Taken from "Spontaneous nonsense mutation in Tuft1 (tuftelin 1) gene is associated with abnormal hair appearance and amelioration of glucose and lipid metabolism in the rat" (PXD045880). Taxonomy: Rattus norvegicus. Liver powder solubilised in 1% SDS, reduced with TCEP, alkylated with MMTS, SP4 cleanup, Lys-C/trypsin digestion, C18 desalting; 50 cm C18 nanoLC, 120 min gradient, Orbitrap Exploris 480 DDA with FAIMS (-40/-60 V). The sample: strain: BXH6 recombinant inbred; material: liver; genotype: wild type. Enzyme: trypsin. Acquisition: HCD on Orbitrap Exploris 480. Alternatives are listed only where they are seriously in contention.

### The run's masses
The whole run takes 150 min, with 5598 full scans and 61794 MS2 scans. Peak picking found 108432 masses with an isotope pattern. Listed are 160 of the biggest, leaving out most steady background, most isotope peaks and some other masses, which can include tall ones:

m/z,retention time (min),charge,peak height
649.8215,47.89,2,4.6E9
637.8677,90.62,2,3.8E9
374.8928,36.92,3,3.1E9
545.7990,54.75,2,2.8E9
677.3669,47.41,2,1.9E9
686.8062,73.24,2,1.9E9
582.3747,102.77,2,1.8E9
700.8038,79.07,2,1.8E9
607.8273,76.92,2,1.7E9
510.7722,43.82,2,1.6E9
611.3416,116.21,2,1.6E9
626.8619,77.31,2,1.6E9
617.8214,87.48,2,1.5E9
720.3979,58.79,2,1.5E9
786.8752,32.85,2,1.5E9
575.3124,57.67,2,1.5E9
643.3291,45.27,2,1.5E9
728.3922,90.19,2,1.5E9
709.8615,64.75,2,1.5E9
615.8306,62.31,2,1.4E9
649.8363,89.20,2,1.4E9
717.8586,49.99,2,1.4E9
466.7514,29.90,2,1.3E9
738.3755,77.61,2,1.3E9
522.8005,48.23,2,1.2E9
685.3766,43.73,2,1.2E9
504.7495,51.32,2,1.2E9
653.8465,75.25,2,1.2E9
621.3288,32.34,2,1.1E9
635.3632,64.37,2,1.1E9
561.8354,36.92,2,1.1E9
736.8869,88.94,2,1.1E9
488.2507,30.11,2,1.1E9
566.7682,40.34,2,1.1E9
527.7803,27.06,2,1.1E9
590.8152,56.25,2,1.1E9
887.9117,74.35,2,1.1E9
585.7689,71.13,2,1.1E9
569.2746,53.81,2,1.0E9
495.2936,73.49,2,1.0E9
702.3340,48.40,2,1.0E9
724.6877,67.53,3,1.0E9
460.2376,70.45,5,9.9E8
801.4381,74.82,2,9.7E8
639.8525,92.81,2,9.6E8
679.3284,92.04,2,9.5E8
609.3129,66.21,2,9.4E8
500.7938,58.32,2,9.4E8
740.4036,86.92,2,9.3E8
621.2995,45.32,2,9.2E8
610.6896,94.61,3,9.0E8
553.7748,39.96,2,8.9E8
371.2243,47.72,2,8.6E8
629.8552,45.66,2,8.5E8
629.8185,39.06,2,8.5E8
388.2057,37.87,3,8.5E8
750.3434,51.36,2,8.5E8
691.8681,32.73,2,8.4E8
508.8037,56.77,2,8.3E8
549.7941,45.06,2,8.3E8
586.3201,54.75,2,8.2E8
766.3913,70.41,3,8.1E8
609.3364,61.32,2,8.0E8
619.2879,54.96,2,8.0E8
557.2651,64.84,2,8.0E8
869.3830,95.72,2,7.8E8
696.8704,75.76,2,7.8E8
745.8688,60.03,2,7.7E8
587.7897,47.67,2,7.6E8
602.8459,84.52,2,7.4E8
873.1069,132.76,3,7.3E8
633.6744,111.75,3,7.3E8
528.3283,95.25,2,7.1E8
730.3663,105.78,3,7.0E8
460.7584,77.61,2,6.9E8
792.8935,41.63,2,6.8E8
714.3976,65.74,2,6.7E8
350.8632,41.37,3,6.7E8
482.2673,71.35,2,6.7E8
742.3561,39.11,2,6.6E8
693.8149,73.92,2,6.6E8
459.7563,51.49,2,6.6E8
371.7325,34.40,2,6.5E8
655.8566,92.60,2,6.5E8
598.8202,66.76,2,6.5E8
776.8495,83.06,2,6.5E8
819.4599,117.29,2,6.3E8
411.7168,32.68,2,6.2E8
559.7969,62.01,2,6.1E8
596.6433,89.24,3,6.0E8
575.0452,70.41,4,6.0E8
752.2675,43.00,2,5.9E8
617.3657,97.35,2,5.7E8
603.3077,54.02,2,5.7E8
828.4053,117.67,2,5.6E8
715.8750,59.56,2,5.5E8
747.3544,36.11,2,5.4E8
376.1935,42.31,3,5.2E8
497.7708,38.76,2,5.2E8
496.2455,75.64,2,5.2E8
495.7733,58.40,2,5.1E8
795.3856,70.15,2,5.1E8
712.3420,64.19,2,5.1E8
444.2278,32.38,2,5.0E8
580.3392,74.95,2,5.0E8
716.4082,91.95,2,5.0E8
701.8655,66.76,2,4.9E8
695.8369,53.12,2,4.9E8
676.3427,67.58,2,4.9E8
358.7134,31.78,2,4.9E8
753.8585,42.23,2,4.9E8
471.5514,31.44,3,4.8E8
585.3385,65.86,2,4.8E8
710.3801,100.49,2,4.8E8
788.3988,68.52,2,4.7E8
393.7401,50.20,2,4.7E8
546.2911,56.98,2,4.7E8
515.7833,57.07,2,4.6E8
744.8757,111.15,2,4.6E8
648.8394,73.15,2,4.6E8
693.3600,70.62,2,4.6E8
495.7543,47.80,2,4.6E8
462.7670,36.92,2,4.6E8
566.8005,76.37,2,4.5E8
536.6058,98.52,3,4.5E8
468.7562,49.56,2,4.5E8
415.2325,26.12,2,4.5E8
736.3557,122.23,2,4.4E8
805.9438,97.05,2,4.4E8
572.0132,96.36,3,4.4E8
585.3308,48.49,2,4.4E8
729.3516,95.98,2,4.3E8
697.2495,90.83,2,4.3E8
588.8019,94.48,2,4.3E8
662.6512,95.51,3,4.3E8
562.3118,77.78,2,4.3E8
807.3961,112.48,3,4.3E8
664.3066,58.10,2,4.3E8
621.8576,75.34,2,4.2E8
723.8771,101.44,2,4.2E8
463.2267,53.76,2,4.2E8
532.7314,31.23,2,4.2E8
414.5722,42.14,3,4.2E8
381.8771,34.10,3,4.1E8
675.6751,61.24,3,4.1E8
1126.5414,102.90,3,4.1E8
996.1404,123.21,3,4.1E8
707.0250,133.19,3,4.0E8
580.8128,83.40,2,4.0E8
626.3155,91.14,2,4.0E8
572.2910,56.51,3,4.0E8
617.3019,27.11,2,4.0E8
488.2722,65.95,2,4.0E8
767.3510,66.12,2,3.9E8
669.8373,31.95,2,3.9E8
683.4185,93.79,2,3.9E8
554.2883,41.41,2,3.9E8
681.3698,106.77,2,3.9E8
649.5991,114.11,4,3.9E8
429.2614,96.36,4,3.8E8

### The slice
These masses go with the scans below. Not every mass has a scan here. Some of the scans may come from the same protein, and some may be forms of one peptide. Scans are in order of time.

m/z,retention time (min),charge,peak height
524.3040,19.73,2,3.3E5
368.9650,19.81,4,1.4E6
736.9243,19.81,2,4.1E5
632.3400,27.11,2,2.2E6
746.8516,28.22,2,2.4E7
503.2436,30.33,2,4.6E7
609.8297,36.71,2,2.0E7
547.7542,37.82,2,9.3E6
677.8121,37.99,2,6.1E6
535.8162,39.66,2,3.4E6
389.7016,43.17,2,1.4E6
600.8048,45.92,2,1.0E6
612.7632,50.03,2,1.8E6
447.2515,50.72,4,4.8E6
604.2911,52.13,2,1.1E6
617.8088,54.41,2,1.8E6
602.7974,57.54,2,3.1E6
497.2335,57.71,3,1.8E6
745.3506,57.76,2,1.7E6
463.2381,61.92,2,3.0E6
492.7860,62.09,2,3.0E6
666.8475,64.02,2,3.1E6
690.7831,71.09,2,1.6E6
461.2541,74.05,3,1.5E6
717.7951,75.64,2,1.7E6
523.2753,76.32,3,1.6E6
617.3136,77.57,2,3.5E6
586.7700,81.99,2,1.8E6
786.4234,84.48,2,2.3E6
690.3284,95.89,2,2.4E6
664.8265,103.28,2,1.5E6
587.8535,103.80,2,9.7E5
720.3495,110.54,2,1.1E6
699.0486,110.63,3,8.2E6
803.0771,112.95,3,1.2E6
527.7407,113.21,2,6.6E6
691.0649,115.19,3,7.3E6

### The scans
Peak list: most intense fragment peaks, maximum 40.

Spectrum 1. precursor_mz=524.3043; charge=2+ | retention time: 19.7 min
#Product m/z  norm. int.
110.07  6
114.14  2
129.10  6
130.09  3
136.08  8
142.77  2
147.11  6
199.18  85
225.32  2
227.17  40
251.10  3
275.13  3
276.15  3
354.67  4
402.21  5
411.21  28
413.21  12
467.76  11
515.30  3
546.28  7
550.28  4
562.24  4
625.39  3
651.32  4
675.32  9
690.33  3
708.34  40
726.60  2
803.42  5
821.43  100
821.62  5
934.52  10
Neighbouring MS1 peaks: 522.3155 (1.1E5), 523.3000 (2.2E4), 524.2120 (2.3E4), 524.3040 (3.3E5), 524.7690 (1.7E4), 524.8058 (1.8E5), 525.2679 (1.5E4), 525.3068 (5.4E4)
Best hit: IILGTHHEK
Conf.: 99%
What each peak is: H immonium (110.07), y1-H2O (129.10), y1-NH3 (130.09), y1 (147.11), a2 (199.18), b2 (227.17), internal HH (275.13), y2 (276.15), y6²⁺ (354.67), y7-H2O²⁺ (402.21), y7²⁺ (411.21), y3 (413.21), y8²⁺ (467.76), prec-H2O²⁺ (515.30), y4 (550.28), y5 (651.32), y6-H2O (690.33), y6 (708.34), y7-H2O (803.42), y7 (821.43)

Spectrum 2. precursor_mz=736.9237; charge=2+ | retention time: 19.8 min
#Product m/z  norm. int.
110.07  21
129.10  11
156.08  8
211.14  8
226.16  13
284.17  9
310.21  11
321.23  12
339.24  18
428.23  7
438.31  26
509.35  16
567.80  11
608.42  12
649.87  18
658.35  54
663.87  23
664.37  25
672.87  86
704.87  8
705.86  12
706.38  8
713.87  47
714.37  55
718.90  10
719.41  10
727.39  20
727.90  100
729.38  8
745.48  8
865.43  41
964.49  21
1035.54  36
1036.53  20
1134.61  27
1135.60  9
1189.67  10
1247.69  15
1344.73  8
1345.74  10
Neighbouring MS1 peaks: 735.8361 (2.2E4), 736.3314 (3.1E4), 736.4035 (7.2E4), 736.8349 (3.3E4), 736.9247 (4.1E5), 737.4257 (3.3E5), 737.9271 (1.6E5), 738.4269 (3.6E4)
Best hit: KPLVAVHSNVSGHK
Conf.: 99%
What each peak is: H immonium (110.07), y1-H2O (129.10), internal PL (211.14), b2 (226.16), y2 (284.17), internal PLV (310.21), b3-H2O (321.23), b3 (339.24), y4 (428.23), b4 (438.31), b5 (509.35), y11²⁺ (567.80), b6 (608.42), b13²⁺ (663.87), y13-NH3²⁺ (664.37), y13²⁺ (672.87), prec-H2O²⁺ (727.90), b7 (745.48), y8 (865.43), y9 (964.49), y10 (1035.54), y11 (1134.61), b12 (1189.67), y12 (1247.69), y13 (1344.73)

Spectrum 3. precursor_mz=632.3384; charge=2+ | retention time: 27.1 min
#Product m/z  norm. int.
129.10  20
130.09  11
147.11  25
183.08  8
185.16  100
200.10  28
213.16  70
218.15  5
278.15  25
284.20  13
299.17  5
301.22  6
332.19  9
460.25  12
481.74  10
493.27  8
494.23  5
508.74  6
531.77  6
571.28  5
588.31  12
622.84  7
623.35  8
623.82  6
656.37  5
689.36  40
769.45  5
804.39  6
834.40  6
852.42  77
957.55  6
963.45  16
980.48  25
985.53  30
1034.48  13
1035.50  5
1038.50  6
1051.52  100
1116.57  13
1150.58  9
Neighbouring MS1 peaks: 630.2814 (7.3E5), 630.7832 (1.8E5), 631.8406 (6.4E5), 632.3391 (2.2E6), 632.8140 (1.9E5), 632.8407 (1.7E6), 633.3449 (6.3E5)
Best hit: IVAQYTQQNAK
Conf.: 99%
What each peak is: y1-H2O (129.10), y1-NH3 (130.09), y1 (147.11), a2 (185.16), internal AQ (200.10), b2 (213.16), y2 (218.15), b3 (284.20), internal VAQ (299.17), y3 (332.19), y4 (460.25), y8-H2O²⁺ (481.74), y5-NH3 (571.28), y5 (588.31), prec-NH3²⁺ (623.82), y6 (689.36), y7 (852.42), y8-NH3 (963.45), y8 (980.48), y9-NH3 (1034.48), y9 (1051.52), y10 (1150.58)

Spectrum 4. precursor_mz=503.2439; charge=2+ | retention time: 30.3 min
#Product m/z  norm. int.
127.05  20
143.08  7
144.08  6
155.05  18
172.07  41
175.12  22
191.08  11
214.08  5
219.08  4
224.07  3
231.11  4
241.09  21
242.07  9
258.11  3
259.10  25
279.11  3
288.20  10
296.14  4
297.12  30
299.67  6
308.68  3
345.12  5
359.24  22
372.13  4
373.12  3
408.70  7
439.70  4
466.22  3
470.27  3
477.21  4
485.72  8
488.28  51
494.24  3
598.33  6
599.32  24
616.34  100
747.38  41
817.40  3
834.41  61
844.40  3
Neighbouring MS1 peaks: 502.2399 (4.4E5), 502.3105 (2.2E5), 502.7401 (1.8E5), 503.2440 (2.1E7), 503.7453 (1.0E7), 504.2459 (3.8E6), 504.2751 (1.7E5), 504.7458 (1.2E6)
Best hit: GNSMQEALR
Conf.: 99%
What each peak is: a2 (144.08), b2-NH3 (155.05), b2 (172.07), y1 (175.12), internal SM-CO (191.08), internal SM (219.08), a3 (231.11), b3-H2O (241.09), b3-NH3 (242.07), internal QE (258.11), b3 (259.10), y2 (288.20), y5-H2O²⁺ (299.67), y5²⁺ (308.68), y3 (359.24), b4-H2O (372.13), b4-NH3 (373.12), y7-H2O²⁺ (408.70), y8-NH3²⁺ (466.22), y4-H2O (470.27), y4 (488.28), prec-H2O²⁺ (494.24), y5-H2O (598.33), y5-NH3 (599.32), y5 (616.34), y6 (747.38), y7 (834.41)

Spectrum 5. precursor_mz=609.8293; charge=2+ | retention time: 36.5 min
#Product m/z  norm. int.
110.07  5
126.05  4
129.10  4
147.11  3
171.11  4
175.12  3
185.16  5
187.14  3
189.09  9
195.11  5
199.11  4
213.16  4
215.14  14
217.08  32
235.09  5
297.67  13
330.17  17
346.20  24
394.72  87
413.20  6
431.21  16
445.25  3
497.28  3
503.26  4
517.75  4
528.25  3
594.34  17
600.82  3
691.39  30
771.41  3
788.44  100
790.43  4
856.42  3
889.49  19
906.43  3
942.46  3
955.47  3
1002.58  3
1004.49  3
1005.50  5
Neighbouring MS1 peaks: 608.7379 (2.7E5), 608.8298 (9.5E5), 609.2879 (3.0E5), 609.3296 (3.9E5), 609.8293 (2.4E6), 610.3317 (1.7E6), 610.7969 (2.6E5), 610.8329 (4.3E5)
Best hit: SEITPPPPQPR
Conf.: 99%
What each peak is: internal TP-CO (171.11), y1 (175.12), internal IT-CO (187.14), a2 (189.09), internal PP (195.11), internal TP (199.11), internal IT (215.14), b2 (217.08), y5²⁺ (297.67), b3 (330.17), y6²⁺ (346.20), y7²⁺ (394.72), b4-H2O (413.20), b4 (431.21), y8²⁺ (445.25), y4 (497.28), y5 (594.34), prec-H2O²⁺ (600.82), y6 (691.39), y7-NH3 (771.41), y7 (788.44), y8 (889.49), y9 (1002.58)

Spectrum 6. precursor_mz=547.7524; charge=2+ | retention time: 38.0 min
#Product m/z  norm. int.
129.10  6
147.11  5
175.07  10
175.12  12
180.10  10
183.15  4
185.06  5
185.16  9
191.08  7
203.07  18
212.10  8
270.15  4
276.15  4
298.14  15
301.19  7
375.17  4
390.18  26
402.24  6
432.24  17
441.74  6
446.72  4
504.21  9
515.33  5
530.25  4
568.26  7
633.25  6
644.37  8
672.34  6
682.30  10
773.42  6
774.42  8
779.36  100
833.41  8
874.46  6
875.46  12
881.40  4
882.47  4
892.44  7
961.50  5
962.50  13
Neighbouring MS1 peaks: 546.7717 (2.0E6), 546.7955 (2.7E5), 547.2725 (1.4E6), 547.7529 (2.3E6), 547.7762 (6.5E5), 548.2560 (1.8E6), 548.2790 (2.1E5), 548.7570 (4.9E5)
Best hit: DSLPNYEEK
Conf.: 99%
What each peak is: y1-H2O (129.10), y1 (147.11), a2 (175.07), b2-H2O (185.06), b2 (203.07), internal PN (212.10), y2 (276.15), b3-H2O (298.14), internal PNY (375.17), y6²⁺ (390.18), y7²⁺ (446.72), internal PNYE (504.21), y4 (568.26), internal PNYEE (633.25), y5 (682.30), y6 (779.36), y7 (892.44)
Likely interfering peptide: MSTEEIVQR [z=2] - y1 (175.12), y3 (402.24), y5 (644.37), y6 (773.42), y7 (874.46), y8 (961.50)

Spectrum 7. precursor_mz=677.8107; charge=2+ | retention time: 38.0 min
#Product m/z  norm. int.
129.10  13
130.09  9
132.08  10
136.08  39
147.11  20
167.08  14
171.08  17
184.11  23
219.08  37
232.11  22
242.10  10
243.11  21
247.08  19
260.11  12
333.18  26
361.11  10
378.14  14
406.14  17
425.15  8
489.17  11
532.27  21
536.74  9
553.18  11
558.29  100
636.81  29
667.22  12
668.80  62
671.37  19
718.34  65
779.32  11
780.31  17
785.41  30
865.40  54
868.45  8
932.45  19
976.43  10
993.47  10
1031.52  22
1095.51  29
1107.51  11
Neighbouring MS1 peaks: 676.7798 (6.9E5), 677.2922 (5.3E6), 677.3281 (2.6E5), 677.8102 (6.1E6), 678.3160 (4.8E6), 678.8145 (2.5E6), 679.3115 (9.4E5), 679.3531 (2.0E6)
Best hit: QMYM[+15.9949]NLPQGEK
Conf.: 99%
What each peak is: y1-H2O (129.10), y1-NH3 (130.09), Y immonium (136.08), y1 (147.11), a2 (232.11), b2-H2O (242.10), b2 (260.11), y3 (333.18), b3-NH3 (406.14), internal YM[+15.9949]N (425.15), b4-NH3 (553.18), y5 (558.29), b5-NH3 (667.22), prec-H2O²⁺ (668.80), y6 (671.37), b6-H2O (779.32), b6-NH3 (780.31), y7 (785.41), y8-CH4SO (868.45), y8 (932.45), y9-CH4SO (1031.52), y9 (1095.51)
Likely interfering peptide: DMNQFGEGEQAK [z=2] - b2 (247.08), b4 (489.17), y5 (532.27), y7 (718.34), y8 (865.40), y9 (993.47), y10 (1107.51)

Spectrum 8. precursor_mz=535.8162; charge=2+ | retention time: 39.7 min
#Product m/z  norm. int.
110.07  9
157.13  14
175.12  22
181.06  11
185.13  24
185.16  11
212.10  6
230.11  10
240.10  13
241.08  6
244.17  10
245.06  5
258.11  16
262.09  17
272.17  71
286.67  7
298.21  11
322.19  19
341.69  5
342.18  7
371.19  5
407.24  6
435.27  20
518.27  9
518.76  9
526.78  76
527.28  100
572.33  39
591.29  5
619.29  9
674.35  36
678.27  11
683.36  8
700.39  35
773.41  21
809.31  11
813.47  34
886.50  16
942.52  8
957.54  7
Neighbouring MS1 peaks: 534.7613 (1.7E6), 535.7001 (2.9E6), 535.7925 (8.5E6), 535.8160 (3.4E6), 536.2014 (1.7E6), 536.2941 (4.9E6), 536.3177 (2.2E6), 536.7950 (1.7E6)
Best hit: LALVSNTQPK
Conf.: 99%
What each peak is: a2 (157.13), b2 (185.13), y2 (244.17), b3 (298.21), y6 (674.35), y7 (773.41), y8 (886.50), y9 (957.54)
Likely interfering peptide: QEIQHLFR [z=2] - y1 (175.12), b2 (258.11), y2 (322.19), b3 (371.19), y3 (435.27), y4 (572.33), y5 (700.39), y6 (813.47), y7 (942.52)

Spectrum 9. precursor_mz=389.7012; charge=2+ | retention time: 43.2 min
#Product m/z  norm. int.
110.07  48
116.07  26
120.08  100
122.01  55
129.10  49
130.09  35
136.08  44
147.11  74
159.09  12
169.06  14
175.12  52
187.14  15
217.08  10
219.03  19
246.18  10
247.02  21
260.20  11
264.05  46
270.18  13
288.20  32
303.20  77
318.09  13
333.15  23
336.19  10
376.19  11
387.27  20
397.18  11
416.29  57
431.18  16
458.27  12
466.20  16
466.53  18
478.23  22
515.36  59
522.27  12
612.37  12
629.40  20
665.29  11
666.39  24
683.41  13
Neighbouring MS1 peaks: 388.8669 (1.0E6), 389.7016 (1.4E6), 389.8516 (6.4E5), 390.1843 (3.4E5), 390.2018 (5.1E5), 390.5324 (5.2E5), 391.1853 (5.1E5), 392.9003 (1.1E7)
Best hit: C[+45.9877]NVIGVK
Conf.: 99%
What each peak is: a1 (122.01), y1-H2O (129.10), y1-NH3 (130.09), y1 (147.11), y2 (246.18), b2-NH3 (247.02), b2 (264.05), internal VIG (270.18), y3 (303.20), y4 (416.29), y5 (515.36), y6-NH3 (612.37), y6 (629.40)

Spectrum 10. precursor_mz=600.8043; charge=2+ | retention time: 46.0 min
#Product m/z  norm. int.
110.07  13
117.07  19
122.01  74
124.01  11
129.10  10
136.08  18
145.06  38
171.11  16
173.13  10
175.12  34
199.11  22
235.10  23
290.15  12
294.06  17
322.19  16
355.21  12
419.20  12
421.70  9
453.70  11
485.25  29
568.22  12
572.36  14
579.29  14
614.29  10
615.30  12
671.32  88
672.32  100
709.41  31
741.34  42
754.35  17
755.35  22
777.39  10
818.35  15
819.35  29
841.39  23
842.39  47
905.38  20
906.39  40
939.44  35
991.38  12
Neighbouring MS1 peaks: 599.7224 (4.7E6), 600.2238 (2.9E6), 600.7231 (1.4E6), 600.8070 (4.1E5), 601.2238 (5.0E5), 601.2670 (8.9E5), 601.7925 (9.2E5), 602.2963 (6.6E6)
Best hit: AC[+45.9877]SAIHAVNLR
Conf.: 90%
What each peak is: H immonium (110.07), y1 (175.12), y6²⁺ (355.21), y5 (572.36), y6 (709.41)

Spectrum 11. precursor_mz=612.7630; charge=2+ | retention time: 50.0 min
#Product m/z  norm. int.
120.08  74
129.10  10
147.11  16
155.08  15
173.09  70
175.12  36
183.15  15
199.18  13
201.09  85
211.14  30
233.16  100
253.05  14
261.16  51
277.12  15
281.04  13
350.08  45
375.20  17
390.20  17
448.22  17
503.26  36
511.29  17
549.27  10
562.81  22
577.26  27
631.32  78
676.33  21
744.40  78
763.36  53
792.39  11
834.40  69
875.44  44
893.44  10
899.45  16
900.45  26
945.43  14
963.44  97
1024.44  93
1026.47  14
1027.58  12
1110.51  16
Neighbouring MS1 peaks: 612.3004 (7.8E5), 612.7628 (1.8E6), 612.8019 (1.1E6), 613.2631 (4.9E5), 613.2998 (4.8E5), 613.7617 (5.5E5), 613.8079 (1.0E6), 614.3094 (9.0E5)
Best hit: AEC[+45.9877]MLQQAER
Conf.: 99%
What each peak is: a2 (173.09), y1 (175.12), b2 (201.09), internal C[+45.9877]M-CO (253.05), internal C[+45.9877]M (281.04), b3 (350.08), y3 (375.20), y4 (503.26), y5 (631.32), y6 (744.40), y7 (875.44), y8 (1024.44)
Likely interfering peptide: LFEASVETGDR [z=2] - b2 (261.16), b3 (390.20), y4 (448.22), y5 (577.26), y6 (676.33), y7 (763.36), y8 (834.40), y9 (963.44), y10 (1110.51)

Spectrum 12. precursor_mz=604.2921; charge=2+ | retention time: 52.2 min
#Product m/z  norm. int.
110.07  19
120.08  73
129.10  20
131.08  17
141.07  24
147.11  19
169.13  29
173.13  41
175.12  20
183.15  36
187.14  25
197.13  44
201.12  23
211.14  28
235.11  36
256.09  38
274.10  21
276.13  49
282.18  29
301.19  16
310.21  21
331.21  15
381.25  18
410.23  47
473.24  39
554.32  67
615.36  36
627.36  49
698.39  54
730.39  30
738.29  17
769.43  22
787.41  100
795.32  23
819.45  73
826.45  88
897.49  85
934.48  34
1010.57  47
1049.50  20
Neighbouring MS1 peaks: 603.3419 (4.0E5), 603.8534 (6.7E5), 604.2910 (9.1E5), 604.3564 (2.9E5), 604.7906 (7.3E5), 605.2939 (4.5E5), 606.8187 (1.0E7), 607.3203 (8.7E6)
Best hit: GTDFGDGNLGVR
Conf.: 99%
What each peak is: F immonium (120.08), a2 (131.08), b2-H2O (141.07), y1 (175.12), b3-H2O (256.09), b3 (274.10), y3 (331.21), y6 (615.36), y7 (730.39), y8 (787.41), y9 (934.48), y10 (1049.50)

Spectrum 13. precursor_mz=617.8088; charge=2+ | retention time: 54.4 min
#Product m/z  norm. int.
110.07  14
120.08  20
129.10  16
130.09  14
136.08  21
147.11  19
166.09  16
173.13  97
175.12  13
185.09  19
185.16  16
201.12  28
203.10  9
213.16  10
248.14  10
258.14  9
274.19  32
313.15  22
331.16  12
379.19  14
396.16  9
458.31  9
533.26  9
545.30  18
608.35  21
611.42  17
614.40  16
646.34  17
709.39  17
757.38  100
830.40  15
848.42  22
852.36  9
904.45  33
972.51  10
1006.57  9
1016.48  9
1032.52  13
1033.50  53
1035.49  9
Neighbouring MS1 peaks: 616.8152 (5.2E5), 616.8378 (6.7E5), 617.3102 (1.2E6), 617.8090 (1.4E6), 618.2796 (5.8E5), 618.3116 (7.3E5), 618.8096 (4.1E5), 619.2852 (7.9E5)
Best hit: TTQFPDGVDVR
Conf.: 99%
What each peak is: F immonium (120.08), y1 (175.12), b2-H2O (185.09), b2 (203.10), y2 (274.19), b3-H2O (313.15), b3 (331.16), y7²⁺ (379.19), y5 (545.30), y7 (757.38), y8 (904.45), y9 (1032.52)

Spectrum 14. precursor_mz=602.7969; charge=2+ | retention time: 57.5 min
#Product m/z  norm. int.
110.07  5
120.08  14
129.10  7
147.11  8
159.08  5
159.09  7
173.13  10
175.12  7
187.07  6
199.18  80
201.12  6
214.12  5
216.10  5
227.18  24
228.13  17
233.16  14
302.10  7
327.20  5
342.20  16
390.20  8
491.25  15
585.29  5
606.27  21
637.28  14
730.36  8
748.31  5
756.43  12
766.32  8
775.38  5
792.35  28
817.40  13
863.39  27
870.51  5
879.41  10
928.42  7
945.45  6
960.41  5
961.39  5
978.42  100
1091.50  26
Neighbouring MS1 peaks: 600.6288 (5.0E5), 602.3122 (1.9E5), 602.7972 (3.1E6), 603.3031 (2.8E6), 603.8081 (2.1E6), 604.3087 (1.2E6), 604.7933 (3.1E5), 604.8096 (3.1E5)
Best hit: ILDAWDTNEK
Conf.: 99%
What each peak is: y1-H2O (129.10), y1 (147.11), internal DA-CO (159.08), W immonium (159.09), internal DA (187.07), a2 (199.18), internal TN (216.10), b2 (227.18), b3 (342.20), y3 (390.20), y4 (491.25), y5 (606.27), y6 (792.35), y7 (863.39), y8-H2O (960.41), y8-NH3 (961.39), y8 (978.42), y9 (1091.50)

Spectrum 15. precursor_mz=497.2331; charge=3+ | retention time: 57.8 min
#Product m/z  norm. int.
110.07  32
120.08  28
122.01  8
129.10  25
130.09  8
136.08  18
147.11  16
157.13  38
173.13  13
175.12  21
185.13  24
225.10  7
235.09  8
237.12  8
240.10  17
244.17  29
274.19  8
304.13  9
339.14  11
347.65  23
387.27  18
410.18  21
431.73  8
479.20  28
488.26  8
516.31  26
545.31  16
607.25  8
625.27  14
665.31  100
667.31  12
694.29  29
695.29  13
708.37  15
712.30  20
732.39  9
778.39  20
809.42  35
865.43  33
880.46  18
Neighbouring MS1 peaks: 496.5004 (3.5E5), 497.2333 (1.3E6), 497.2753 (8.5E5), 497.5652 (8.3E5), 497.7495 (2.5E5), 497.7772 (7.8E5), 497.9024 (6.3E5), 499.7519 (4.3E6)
Best hit: HSNASQSLC[+45.9877]EIVR
Conf.: 99%
What each peak is: H immonium (110.07), y1 (175.12), b2 (225.10), b5-H2O²⁺ (240.10), y2 (274.19), b6-H2O²⁺ (304.13), b3 (339.14), b7-H2O²⁺ (347.65), y3 (387.27), b4 (410.18), b5-H2O (479.20), y4 (516.31), b6-H2O (607.25), b6 (625.27), y5 (665.31), b7-H2O (694.29), b7 (712.30), y6 (778.39), y7 (865.43)

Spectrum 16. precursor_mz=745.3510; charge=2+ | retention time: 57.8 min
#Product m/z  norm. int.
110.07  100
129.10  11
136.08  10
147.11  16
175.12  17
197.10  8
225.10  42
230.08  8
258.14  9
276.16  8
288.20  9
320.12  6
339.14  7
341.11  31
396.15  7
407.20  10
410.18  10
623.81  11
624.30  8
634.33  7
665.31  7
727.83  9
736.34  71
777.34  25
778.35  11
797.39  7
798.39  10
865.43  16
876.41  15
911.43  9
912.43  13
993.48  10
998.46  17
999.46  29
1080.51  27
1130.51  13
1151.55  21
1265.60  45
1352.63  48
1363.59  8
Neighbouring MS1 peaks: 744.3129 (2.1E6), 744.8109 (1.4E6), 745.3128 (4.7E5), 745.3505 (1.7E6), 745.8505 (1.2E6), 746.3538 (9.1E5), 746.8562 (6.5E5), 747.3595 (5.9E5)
The same neutral mass as scan 15, at another charge and at about the same time. The peaks in common include that scan's b2, b4, y1, y5 and y7.
Best hit: HSNASQSLC[+45.9877]EIVR
Conf.: 99%
What each peak is: H immonium (110.07), y1 (175.12), a2 (197.10), b2 (225.10), b4 (410.18), y5 (665.31), prec-H2O²⁺ (736.34), y7 (865.43), y8 (993.48), y9 (1080.51), y10 (1151.55), y11 (1265.60), y12 (1352.63)

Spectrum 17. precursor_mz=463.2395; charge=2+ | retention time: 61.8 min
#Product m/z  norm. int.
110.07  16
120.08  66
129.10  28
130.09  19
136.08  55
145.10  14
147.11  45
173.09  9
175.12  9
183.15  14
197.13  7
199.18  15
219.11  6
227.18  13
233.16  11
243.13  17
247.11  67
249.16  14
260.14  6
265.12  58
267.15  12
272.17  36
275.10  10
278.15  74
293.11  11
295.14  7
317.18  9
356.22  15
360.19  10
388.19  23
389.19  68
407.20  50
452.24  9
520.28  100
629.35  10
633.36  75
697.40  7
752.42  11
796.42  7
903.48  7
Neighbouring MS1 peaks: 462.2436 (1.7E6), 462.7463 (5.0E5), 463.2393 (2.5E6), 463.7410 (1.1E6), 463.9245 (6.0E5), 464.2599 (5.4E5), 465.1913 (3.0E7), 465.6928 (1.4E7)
Best hit: EYLLEMK
Conf.: 99%
What each peak is: y1-H2O (129.10), y1-NH3 (130.09), Y immonium (136.08), y1 (147.11), internal LL-CO (199.18), internal LL (227.18), internal LE (243.13), y2-H2O (260.14), a2 (265.12), b2-H2O (275.10), y2 (278.15), b2 (293.11), y5²⁺ (317.18), internal LLE (356.22), b3-H2O (388.19), y3-H2O (389.19), y3 (407.20), y4 (520.28), y5 (633.36), y6 (796.42)

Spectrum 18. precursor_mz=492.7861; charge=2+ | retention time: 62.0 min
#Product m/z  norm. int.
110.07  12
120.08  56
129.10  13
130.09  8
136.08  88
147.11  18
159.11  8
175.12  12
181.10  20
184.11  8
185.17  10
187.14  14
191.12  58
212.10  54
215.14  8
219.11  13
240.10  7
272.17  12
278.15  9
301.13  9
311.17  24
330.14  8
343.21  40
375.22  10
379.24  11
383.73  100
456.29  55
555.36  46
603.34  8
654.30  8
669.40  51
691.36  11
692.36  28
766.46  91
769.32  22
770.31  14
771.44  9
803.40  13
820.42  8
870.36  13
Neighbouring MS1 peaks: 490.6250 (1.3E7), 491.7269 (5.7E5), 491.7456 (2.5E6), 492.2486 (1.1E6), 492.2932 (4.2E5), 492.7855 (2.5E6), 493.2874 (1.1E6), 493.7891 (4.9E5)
Best hit: AFPNVIAPR
Conf.: 99%
What each peak is: F immonium (120.08), y1 (175.12), internal PN-CO (184.11), a2 (191.12), internal PN (212.10), b2 (219.11), y2 (272.17), internal PNV (311.17), y3 (343.21), y7-NH3²⁺ (375.22), y7²⁺ (383.73), y4 (456.29), y5 (555.36), y6 (669.40), y7 (766.46)

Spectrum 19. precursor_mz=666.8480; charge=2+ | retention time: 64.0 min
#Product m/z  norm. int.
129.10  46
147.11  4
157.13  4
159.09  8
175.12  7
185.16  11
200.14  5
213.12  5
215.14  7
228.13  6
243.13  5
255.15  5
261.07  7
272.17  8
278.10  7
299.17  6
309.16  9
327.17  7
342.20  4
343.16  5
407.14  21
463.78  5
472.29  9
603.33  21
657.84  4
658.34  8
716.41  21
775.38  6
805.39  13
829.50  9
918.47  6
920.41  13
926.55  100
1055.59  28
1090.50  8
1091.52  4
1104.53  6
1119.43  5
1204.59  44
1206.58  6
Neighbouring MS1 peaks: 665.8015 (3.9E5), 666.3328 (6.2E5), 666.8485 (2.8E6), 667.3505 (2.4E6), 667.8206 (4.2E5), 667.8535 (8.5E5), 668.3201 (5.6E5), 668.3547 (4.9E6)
Best hit: KC[+45.9877]EPIIMTVPR
Conf.: 99%
What each peak is: y1 (175.12), y2-NH3 (255.15), b2-NH3 (261.07), y2 (272.17), b2 (278.10), b3 (407.14), y8²⁺ (463.78), y4 (472.29), y5 (603.33), prec-H2O²⁺ (657.84), prec-NH3²⁺ (658.34), y6 (716.41), y7 (829.50), y8 (926.55), y9 (1055.59), y10 (1204.59)
Likely interfering peptide: INDAIDLMNQGK [z=2] - y1 (147.11), b2 (228.13), b3 (343.16), y7 (805.39), y8 (918.47), y10 (1104.53)

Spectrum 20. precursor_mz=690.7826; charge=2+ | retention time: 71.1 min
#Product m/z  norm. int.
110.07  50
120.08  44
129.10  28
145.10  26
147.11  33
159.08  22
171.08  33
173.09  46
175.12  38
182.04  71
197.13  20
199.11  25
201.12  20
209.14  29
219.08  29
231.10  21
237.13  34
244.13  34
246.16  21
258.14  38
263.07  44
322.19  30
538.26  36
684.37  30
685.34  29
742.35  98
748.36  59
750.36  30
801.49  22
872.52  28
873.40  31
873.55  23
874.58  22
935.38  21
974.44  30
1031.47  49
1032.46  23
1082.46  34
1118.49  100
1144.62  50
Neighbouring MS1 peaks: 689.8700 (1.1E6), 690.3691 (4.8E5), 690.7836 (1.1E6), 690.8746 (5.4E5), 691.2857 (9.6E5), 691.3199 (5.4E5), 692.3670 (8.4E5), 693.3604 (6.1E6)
Best hit: DM[+15.9949]SGTMGFSEFR
Conf.: 99%
What each peak is: F immonium (120.08), y1 (175.12), b2 (263.07), y2 (322.19), y4 (538.26), y5 (685.34), y6 (742.35), y7 (873.40), y8 (974.44), y9 (1031.47), y10 (1118.49)

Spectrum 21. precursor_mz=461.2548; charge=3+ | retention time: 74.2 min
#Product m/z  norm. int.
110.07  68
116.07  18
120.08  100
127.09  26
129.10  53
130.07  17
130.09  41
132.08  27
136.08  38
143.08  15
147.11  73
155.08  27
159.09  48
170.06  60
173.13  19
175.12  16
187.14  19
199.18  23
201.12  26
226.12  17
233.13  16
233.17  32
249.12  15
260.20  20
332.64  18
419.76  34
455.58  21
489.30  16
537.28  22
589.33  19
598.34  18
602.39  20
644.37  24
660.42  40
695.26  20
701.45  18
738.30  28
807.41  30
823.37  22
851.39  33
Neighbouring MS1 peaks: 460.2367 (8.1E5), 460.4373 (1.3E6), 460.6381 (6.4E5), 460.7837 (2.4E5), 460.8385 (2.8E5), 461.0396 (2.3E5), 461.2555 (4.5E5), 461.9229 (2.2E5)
Best hit: WEDIHVITGALK
Conf.: 99%
What each peak is: H immonium (110.07), y1-H2O (129.10), y1-NH3 (130.09), y1 (147.11), W immonium (159.09), y2 (260.20), y8²⁺ (419.76), prec-NH3³⁺ (455.58), y5 (489.30), y11-H2O²⁺ (589.33), y11²⁺ (598.34), y6 (602.39), y7 (701.45)

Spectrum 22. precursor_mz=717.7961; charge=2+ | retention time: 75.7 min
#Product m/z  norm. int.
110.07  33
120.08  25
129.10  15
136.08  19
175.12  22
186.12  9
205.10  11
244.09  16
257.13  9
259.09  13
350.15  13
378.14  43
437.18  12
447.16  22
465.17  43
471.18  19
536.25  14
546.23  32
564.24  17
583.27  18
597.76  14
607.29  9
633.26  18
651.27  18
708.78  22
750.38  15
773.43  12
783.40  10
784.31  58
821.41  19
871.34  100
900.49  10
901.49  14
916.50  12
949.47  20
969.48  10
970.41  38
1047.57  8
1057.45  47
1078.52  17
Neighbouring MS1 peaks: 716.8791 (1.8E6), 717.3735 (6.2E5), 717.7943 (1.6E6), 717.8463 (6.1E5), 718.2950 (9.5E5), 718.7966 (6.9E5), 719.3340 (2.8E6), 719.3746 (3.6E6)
Best hit: [-17.0265]-QEHSVSPTDFC[+45.9877]R
Conf.: 99%
What each peak is: H immonium (110.07), F immonium (120.08), y1 (175.12), a3 (350.15), b3 (378.14), a4 (437.18), b4-H2O (447.16), b4 (465.17), y3 (471.18), a5 (536.25), b5-H2O (546.23), b5 (564.24), y10²⁺ (597.76), b6-H2O (633.26), b6 (651.27), prec-H2O²⁺ (708.78), y6 (784.31), y7 (871.34), y8 (970.41), y9 (1057.45)

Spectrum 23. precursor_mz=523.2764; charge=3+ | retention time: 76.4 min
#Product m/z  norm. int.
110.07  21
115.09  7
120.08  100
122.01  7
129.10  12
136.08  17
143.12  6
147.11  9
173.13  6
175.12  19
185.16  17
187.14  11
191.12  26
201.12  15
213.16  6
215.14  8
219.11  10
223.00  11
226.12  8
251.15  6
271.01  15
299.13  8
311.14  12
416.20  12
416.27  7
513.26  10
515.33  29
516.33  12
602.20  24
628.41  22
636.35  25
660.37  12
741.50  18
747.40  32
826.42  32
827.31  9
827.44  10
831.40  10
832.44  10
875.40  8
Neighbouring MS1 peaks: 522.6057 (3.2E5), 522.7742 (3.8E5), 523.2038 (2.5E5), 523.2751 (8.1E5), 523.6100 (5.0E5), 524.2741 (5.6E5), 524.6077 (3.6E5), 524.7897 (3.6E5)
Best hit: IHC[+45.9877]SDPQLIVQLR
Conf.: 99%
What each peak is: H immonium (110.07), y1 (175.12), b2 (251.15), y3 (416.27), y4 (515.33), b5 (602.20), y5 (628.41), y6 (741.50), b7 (827.31)

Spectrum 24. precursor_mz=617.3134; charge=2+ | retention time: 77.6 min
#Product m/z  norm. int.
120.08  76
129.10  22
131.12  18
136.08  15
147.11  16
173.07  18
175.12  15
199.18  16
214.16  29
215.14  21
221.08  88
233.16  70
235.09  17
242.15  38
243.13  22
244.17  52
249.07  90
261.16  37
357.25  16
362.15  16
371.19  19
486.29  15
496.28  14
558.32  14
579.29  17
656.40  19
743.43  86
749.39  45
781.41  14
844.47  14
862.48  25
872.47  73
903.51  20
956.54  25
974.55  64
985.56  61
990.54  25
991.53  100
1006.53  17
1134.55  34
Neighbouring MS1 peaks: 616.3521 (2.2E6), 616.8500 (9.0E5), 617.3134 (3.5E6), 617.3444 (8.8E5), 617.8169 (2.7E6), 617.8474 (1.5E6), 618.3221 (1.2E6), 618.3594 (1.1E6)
Best hit: VC[+45.9877]LESAVELPK
Conf.: 99%
What each peak is: y1-H2O (129.10), y1 (147.11), internal LE-CO (215.14), a2 (221.08), internal LE (243.13), y2 (244.17), b2 (249.07), y3 (357.25), b3 (362.15), y4 (486.29), y6 (656.40), y7 (743.43), y8 (872.47), y9 (985.56), y10 (1134.55)

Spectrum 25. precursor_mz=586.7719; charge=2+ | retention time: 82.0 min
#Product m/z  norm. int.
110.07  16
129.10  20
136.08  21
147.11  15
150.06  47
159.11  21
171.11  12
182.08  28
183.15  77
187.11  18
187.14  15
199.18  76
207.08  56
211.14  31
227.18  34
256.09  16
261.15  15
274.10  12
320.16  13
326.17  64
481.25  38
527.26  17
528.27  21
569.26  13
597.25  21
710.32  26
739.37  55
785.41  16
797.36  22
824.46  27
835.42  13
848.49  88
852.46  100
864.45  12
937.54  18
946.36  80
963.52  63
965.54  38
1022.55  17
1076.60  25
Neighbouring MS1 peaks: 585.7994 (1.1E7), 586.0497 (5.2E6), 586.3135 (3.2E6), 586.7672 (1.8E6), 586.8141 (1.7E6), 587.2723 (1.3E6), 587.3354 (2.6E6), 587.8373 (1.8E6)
Best hit: LLC[+45.9877]SIGDYDK
Conf.: 99%
What each peak is: y1-H2O (129.10), Y immonium (136.08), y1 (147.11), a2 (199.18), b2 (227.18), y5 (597.25), y6 (710.32), y7 (797.36), y8 (946.36)

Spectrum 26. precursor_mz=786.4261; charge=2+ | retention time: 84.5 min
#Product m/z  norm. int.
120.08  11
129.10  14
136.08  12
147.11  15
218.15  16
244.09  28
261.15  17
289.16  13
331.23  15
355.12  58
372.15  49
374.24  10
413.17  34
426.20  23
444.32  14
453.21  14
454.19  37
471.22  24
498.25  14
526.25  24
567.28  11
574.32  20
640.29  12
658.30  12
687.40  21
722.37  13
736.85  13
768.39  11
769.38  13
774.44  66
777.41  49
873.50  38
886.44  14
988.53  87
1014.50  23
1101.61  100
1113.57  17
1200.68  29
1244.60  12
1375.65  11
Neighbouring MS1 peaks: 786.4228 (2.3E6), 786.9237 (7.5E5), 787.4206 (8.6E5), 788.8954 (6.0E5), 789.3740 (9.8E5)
Best hit: QDQVLDVSGADILAK
Conf.: 90%
What each peak is: y1-H2O (129.10), y1 (147.11), y2 (218.15), b2 (244.09), y3 (331.23), b3-NH3 (355.12), b3 (372.15), y4 (444.32), b4-H2O (453.21), b4-NH3 (454.19), b4 (471.22), b5-NH3 (567.28), y7 (687.40), y8 (774.44), prec-H2O²⁺ (777.41), y9 (873.50), y10 (988.53), y11 (1101.61), y12 (1200.68)

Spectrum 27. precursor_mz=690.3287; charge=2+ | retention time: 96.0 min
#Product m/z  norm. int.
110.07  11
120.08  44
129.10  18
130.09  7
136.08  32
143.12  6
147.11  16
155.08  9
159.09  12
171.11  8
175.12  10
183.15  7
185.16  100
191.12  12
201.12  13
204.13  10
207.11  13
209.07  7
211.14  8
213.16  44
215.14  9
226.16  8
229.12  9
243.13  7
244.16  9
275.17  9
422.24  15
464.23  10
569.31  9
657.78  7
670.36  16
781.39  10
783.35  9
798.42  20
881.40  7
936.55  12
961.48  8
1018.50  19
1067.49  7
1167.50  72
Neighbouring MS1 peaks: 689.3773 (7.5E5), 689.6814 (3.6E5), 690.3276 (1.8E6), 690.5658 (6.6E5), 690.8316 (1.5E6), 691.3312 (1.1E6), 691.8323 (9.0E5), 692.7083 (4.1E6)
Best hit: LVC[+45.9877]GYQTFFAGK
Conf.: 99%
What each peak is: F immonium (120.08), y1-H2O (129.10), y1-NH3 (130.09), Y immonium (136.08), y1 (147.11), a2 (185.16), y2 (204.13), b2 (213.16), y3 (275.17), y4 (422.24), y5 (569.31), y6 (670.36), y7-NH3 (781.39), y7 (798.42), y8 (961.48), y9 (1018.50), y10 (1167.50)

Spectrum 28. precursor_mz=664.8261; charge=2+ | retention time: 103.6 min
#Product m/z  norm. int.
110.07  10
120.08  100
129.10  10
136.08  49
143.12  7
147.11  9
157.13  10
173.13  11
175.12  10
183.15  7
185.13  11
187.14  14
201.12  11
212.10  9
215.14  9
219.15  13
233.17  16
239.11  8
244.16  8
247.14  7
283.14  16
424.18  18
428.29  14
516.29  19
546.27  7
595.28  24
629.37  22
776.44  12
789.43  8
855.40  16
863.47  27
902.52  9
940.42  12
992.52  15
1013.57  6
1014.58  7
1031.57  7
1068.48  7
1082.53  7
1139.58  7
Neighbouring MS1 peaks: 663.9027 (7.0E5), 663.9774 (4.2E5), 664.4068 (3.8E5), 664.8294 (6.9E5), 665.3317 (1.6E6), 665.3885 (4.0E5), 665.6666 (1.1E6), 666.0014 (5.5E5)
Best hit: FLQC[+45.9877]FTDPLAK
Conf.: 90%
What each peak is: F immonium (120.08), y1-H2O (129.10), y1 (147.11), y2-NH3 (201.12), a2 (233.17), y4 (428.29), y8 (940.42), y9 (1068.48)

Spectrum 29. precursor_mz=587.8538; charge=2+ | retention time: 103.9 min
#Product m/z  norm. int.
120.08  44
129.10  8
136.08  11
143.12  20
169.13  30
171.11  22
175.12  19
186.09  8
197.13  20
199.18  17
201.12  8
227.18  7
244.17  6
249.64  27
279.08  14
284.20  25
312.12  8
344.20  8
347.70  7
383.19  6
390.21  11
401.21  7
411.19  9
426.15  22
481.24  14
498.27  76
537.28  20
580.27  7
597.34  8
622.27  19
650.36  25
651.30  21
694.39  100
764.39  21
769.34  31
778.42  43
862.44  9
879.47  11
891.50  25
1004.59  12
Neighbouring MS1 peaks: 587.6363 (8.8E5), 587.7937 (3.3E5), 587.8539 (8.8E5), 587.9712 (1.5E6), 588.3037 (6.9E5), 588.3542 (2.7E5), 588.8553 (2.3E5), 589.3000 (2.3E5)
Best hit: GILLQLFGGTR
Conf.: 99%
What each peak is: F immonium (120.08), a2 (143.12), b2 (171.11), y1 (175.12), b3 (284.20), y4 (390.21), y5 (537.28), y6 (650.36), y7 (778.42), y8 (891.50), y9 (1004.59)
Likely interfering peptide: M[+15.9949]MFPVFLGQPVPPER [z=3] - b2 (279.08), y3 (401.21), b3 (426.15), y4 (498.27), b5 (622.27), y6 (694.39), b6 (769.34), y8 (879.47)

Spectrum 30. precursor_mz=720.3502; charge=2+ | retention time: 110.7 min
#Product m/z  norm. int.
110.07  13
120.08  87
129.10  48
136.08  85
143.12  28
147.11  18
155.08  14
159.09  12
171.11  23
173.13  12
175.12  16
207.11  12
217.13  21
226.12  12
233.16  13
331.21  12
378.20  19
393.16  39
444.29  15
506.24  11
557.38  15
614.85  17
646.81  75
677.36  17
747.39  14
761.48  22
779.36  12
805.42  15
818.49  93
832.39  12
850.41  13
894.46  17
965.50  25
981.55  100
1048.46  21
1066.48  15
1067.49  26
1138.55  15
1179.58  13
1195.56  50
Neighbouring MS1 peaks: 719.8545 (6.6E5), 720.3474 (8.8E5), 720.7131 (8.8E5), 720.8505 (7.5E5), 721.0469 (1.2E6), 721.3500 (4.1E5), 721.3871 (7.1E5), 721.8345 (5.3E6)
Best hit: FPGAC[+45.9877]LQWLSGSK
Conf.: 99%
What each peak is: F immonium (120.08), y1-H2O (129.10), y1 (147.11), W immonium (159.09), a2 (217.13), internal PGA (226.12), y4 (378.20), y12²⁺ (646.81), y6 (677.36), y7 (805.42), y9 (1067.49), y10 (1138.55), y11 (1195.56)

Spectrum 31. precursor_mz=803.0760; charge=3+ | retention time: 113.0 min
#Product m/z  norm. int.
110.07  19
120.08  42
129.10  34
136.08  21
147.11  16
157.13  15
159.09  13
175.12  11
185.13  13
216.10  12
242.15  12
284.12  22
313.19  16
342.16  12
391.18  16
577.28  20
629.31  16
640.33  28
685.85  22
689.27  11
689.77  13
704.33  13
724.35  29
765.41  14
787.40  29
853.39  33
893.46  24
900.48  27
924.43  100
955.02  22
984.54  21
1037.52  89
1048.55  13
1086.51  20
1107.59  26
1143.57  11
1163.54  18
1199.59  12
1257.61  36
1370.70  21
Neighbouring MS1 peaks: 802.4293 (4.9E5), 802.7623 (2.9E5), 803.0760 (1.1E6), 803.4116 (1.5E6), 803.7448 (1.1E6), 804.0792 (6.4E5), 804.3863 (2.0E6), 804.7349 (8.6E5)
Best hit: KDPEGLFLQDNIIAEFSVDEK
Conf.: 99%
What each peak is: F immonium (120.08), y1-H2O (129.10), y1 (147.11), internal IA-CO (157.13), internal IA (185.13), internal LQ (242.15), internal PEG (284.12), a3 (313.19), y3 (391.18), y5 (577.28), b11²⁺ (629.31), b6 (640.33), b12²⁺ (685.85), y6 (724.35), b7 (787.40), y7 (853.39), b8 (900.48), y8 (924.43), y9 (1037.52), b10 (1143.57), b11 (1257.61), b12 (1370.70)

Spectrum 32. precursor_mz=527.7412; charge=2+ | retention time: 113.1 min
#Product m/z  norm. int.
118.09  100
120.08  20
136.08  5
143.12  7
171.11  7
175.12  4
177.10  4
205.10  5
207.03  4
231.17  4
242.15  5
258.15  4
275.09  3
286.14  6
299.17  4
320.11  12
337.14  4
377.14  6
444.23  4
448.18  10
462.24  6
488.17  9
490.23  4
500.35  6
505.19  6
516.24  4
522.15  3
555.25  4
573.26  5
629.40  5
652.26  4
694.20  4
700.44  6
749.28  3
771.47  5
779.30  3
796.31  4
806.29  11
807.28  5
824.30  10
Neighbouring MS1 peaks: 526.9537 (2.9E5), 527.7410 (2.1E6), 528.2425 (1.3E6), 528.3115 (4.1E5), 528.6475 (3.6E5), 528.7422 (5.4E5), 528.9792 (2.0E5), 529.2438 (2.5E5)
Best hit: C[+45.9877]GLQGFDGIV
Conf.: 99%
What each peak is: y1 (118.09), F immonium (120.08), internal GL-CO (143.12), internal GL (171.11), internal GF-CO (177.10), internal GF (205.10), b2 (207.03), y2 (231.17), internal LQ (242.15), internal DGI (286.14), internal GLQ (299.17), b3 (320.11), b4 (448.18), b5-NH3 (488.17), b5 (505.19), b6 (652.26), b7-H2O (749.28), a8 (796.31), b8-H2O (806.29), b8-NH3 (807.28), b8 (824.30)

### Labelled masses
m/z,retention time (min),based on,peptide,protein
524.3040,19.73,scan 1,IILGTHHEK,"RCG21182, isoform CRA_a (A6J123)"
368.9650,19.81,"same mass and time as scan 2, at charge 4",KPLVAVHSNVSGHK,Mcat
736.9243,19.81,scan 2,KPLVAVHSNVSGHK,Mcat
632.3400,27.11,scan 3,IVAQYTQQNAK,Skic3
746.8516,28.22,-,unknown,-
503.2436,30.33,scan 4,GNSMQEALR,Khk
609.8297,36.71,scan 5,SEITPPPPQPR,Dbt
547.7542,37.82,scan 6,DSLPNYEEK,Adi1
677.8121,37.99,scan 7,QMYM[+15.9949]NLPQGEK,Glul
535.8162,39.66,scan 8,LALVSNTQPK,Skic3
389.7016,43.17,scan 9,C[+45.9877]NVIGVK,Rhot1
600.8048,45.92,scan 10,AC[+45.9877]SAIHAVNLR,Flii
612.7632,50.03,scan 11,AEC[+45.9877]MLQQAER,Lcp1
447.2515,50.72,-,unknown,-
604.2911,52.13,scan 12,GTDFGDGNLGVR,Eef2k
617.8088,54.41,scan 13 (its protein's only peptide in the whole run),TTQFPDGVDVR,Pla2g15 (rests on one peptide)
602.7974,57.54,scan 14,ILDAWDTNEK,Ppp6r3
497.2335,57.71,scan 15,HSNASQSLC[+45.9877]EIVR,Ppp6r3
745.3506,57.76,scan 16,HSNASQSLC[+45.9877]EIVR,Ppp6r3
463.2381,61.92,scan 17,EYLLEMK,Abca8a
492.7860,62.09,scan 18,AFPNVIAPR,Gns
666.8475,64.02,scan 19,KC[+45.9877]EPIIMTVPR,Coro1c
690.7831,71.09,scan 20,DM[+15.9949]SGTMGFSEFR,Sri
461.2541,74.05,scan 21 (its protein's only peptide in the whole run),WEDIHVITGALK,Arhgap12 (rests on one peptide)
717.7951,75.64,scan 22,[-17.0265]-QEHSVSPTDFC[+45.9877]R,Rhot1
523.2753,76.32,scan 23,IHC[+45.9877]SDPQLIVQLR,Tradd
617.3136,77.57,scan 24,VC[+45.9877]LESAVELPK,Brcc3
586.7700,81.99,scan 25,LLC[+45.9877]SIGDYDK,Skic3
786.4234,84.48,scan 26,QDQVLDVSGADILAK,Abhd6
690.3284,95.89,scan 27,LVC[+45.9877]GYQTFFAGK,Gns
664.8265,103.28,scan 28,FLQC[+45.9877]FTDPLAK,Mcm4
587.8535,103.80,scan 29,GILLQLFGGTR,Mcm4
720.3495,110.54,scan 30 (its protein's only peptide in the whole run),FPGAC[+45.9877]LQWLSGSK,Cyp4a14 (rests on one peptide)
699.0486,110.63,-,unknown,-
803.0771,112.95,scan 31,KDPEGLFLQDNIIAEFSVDEK,Rbp4
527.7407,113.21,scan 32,C[+45.9877]GLQGFDGIV,Khk
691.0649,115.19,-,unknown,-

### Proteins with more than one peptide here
- Scans 3, 8 and 25: 3 peptides of SKI3 subunit of superkiller complex (Skic3, D3ZL50). These scans cover residues 1029-1038, 1201-1211 and 1285-1294 of its 1563 residues.
- Scans 4 and 32: 2 peptides of Ketohexokinase (Khk, Q02974). These scans cover residues 271-279 and 289-298 of its 298 residues.
- Scans 9 and 22: 2 peptides of Mitochondrial Rho GTPase (Rhot1, A1L1L6). These scans cover residues 434-440 and 549-560 of its 631 residues.
- Scans 14, 15 and 16: 2 peptides of Protein phosphatase 6, regulatory subunit 3 (Ppp6r3, A0ABK0LZ23). These scans cover residues 208-220 and 437-446 of its 879 residues.
- Scans 18 and 27: 2 peptides of N-acetylglucosamine-6-sulfatase (Gns, Q32KJ5). These scans cover residues 130-141 and 239-247 of its 544 residues.
- Scans 28 and 29: 2 peptides of DNA replication licensing factor MCM4 (Mcm4, A6JSR9). These scans cover residues 168-178 and 478-488 of its 862 residues.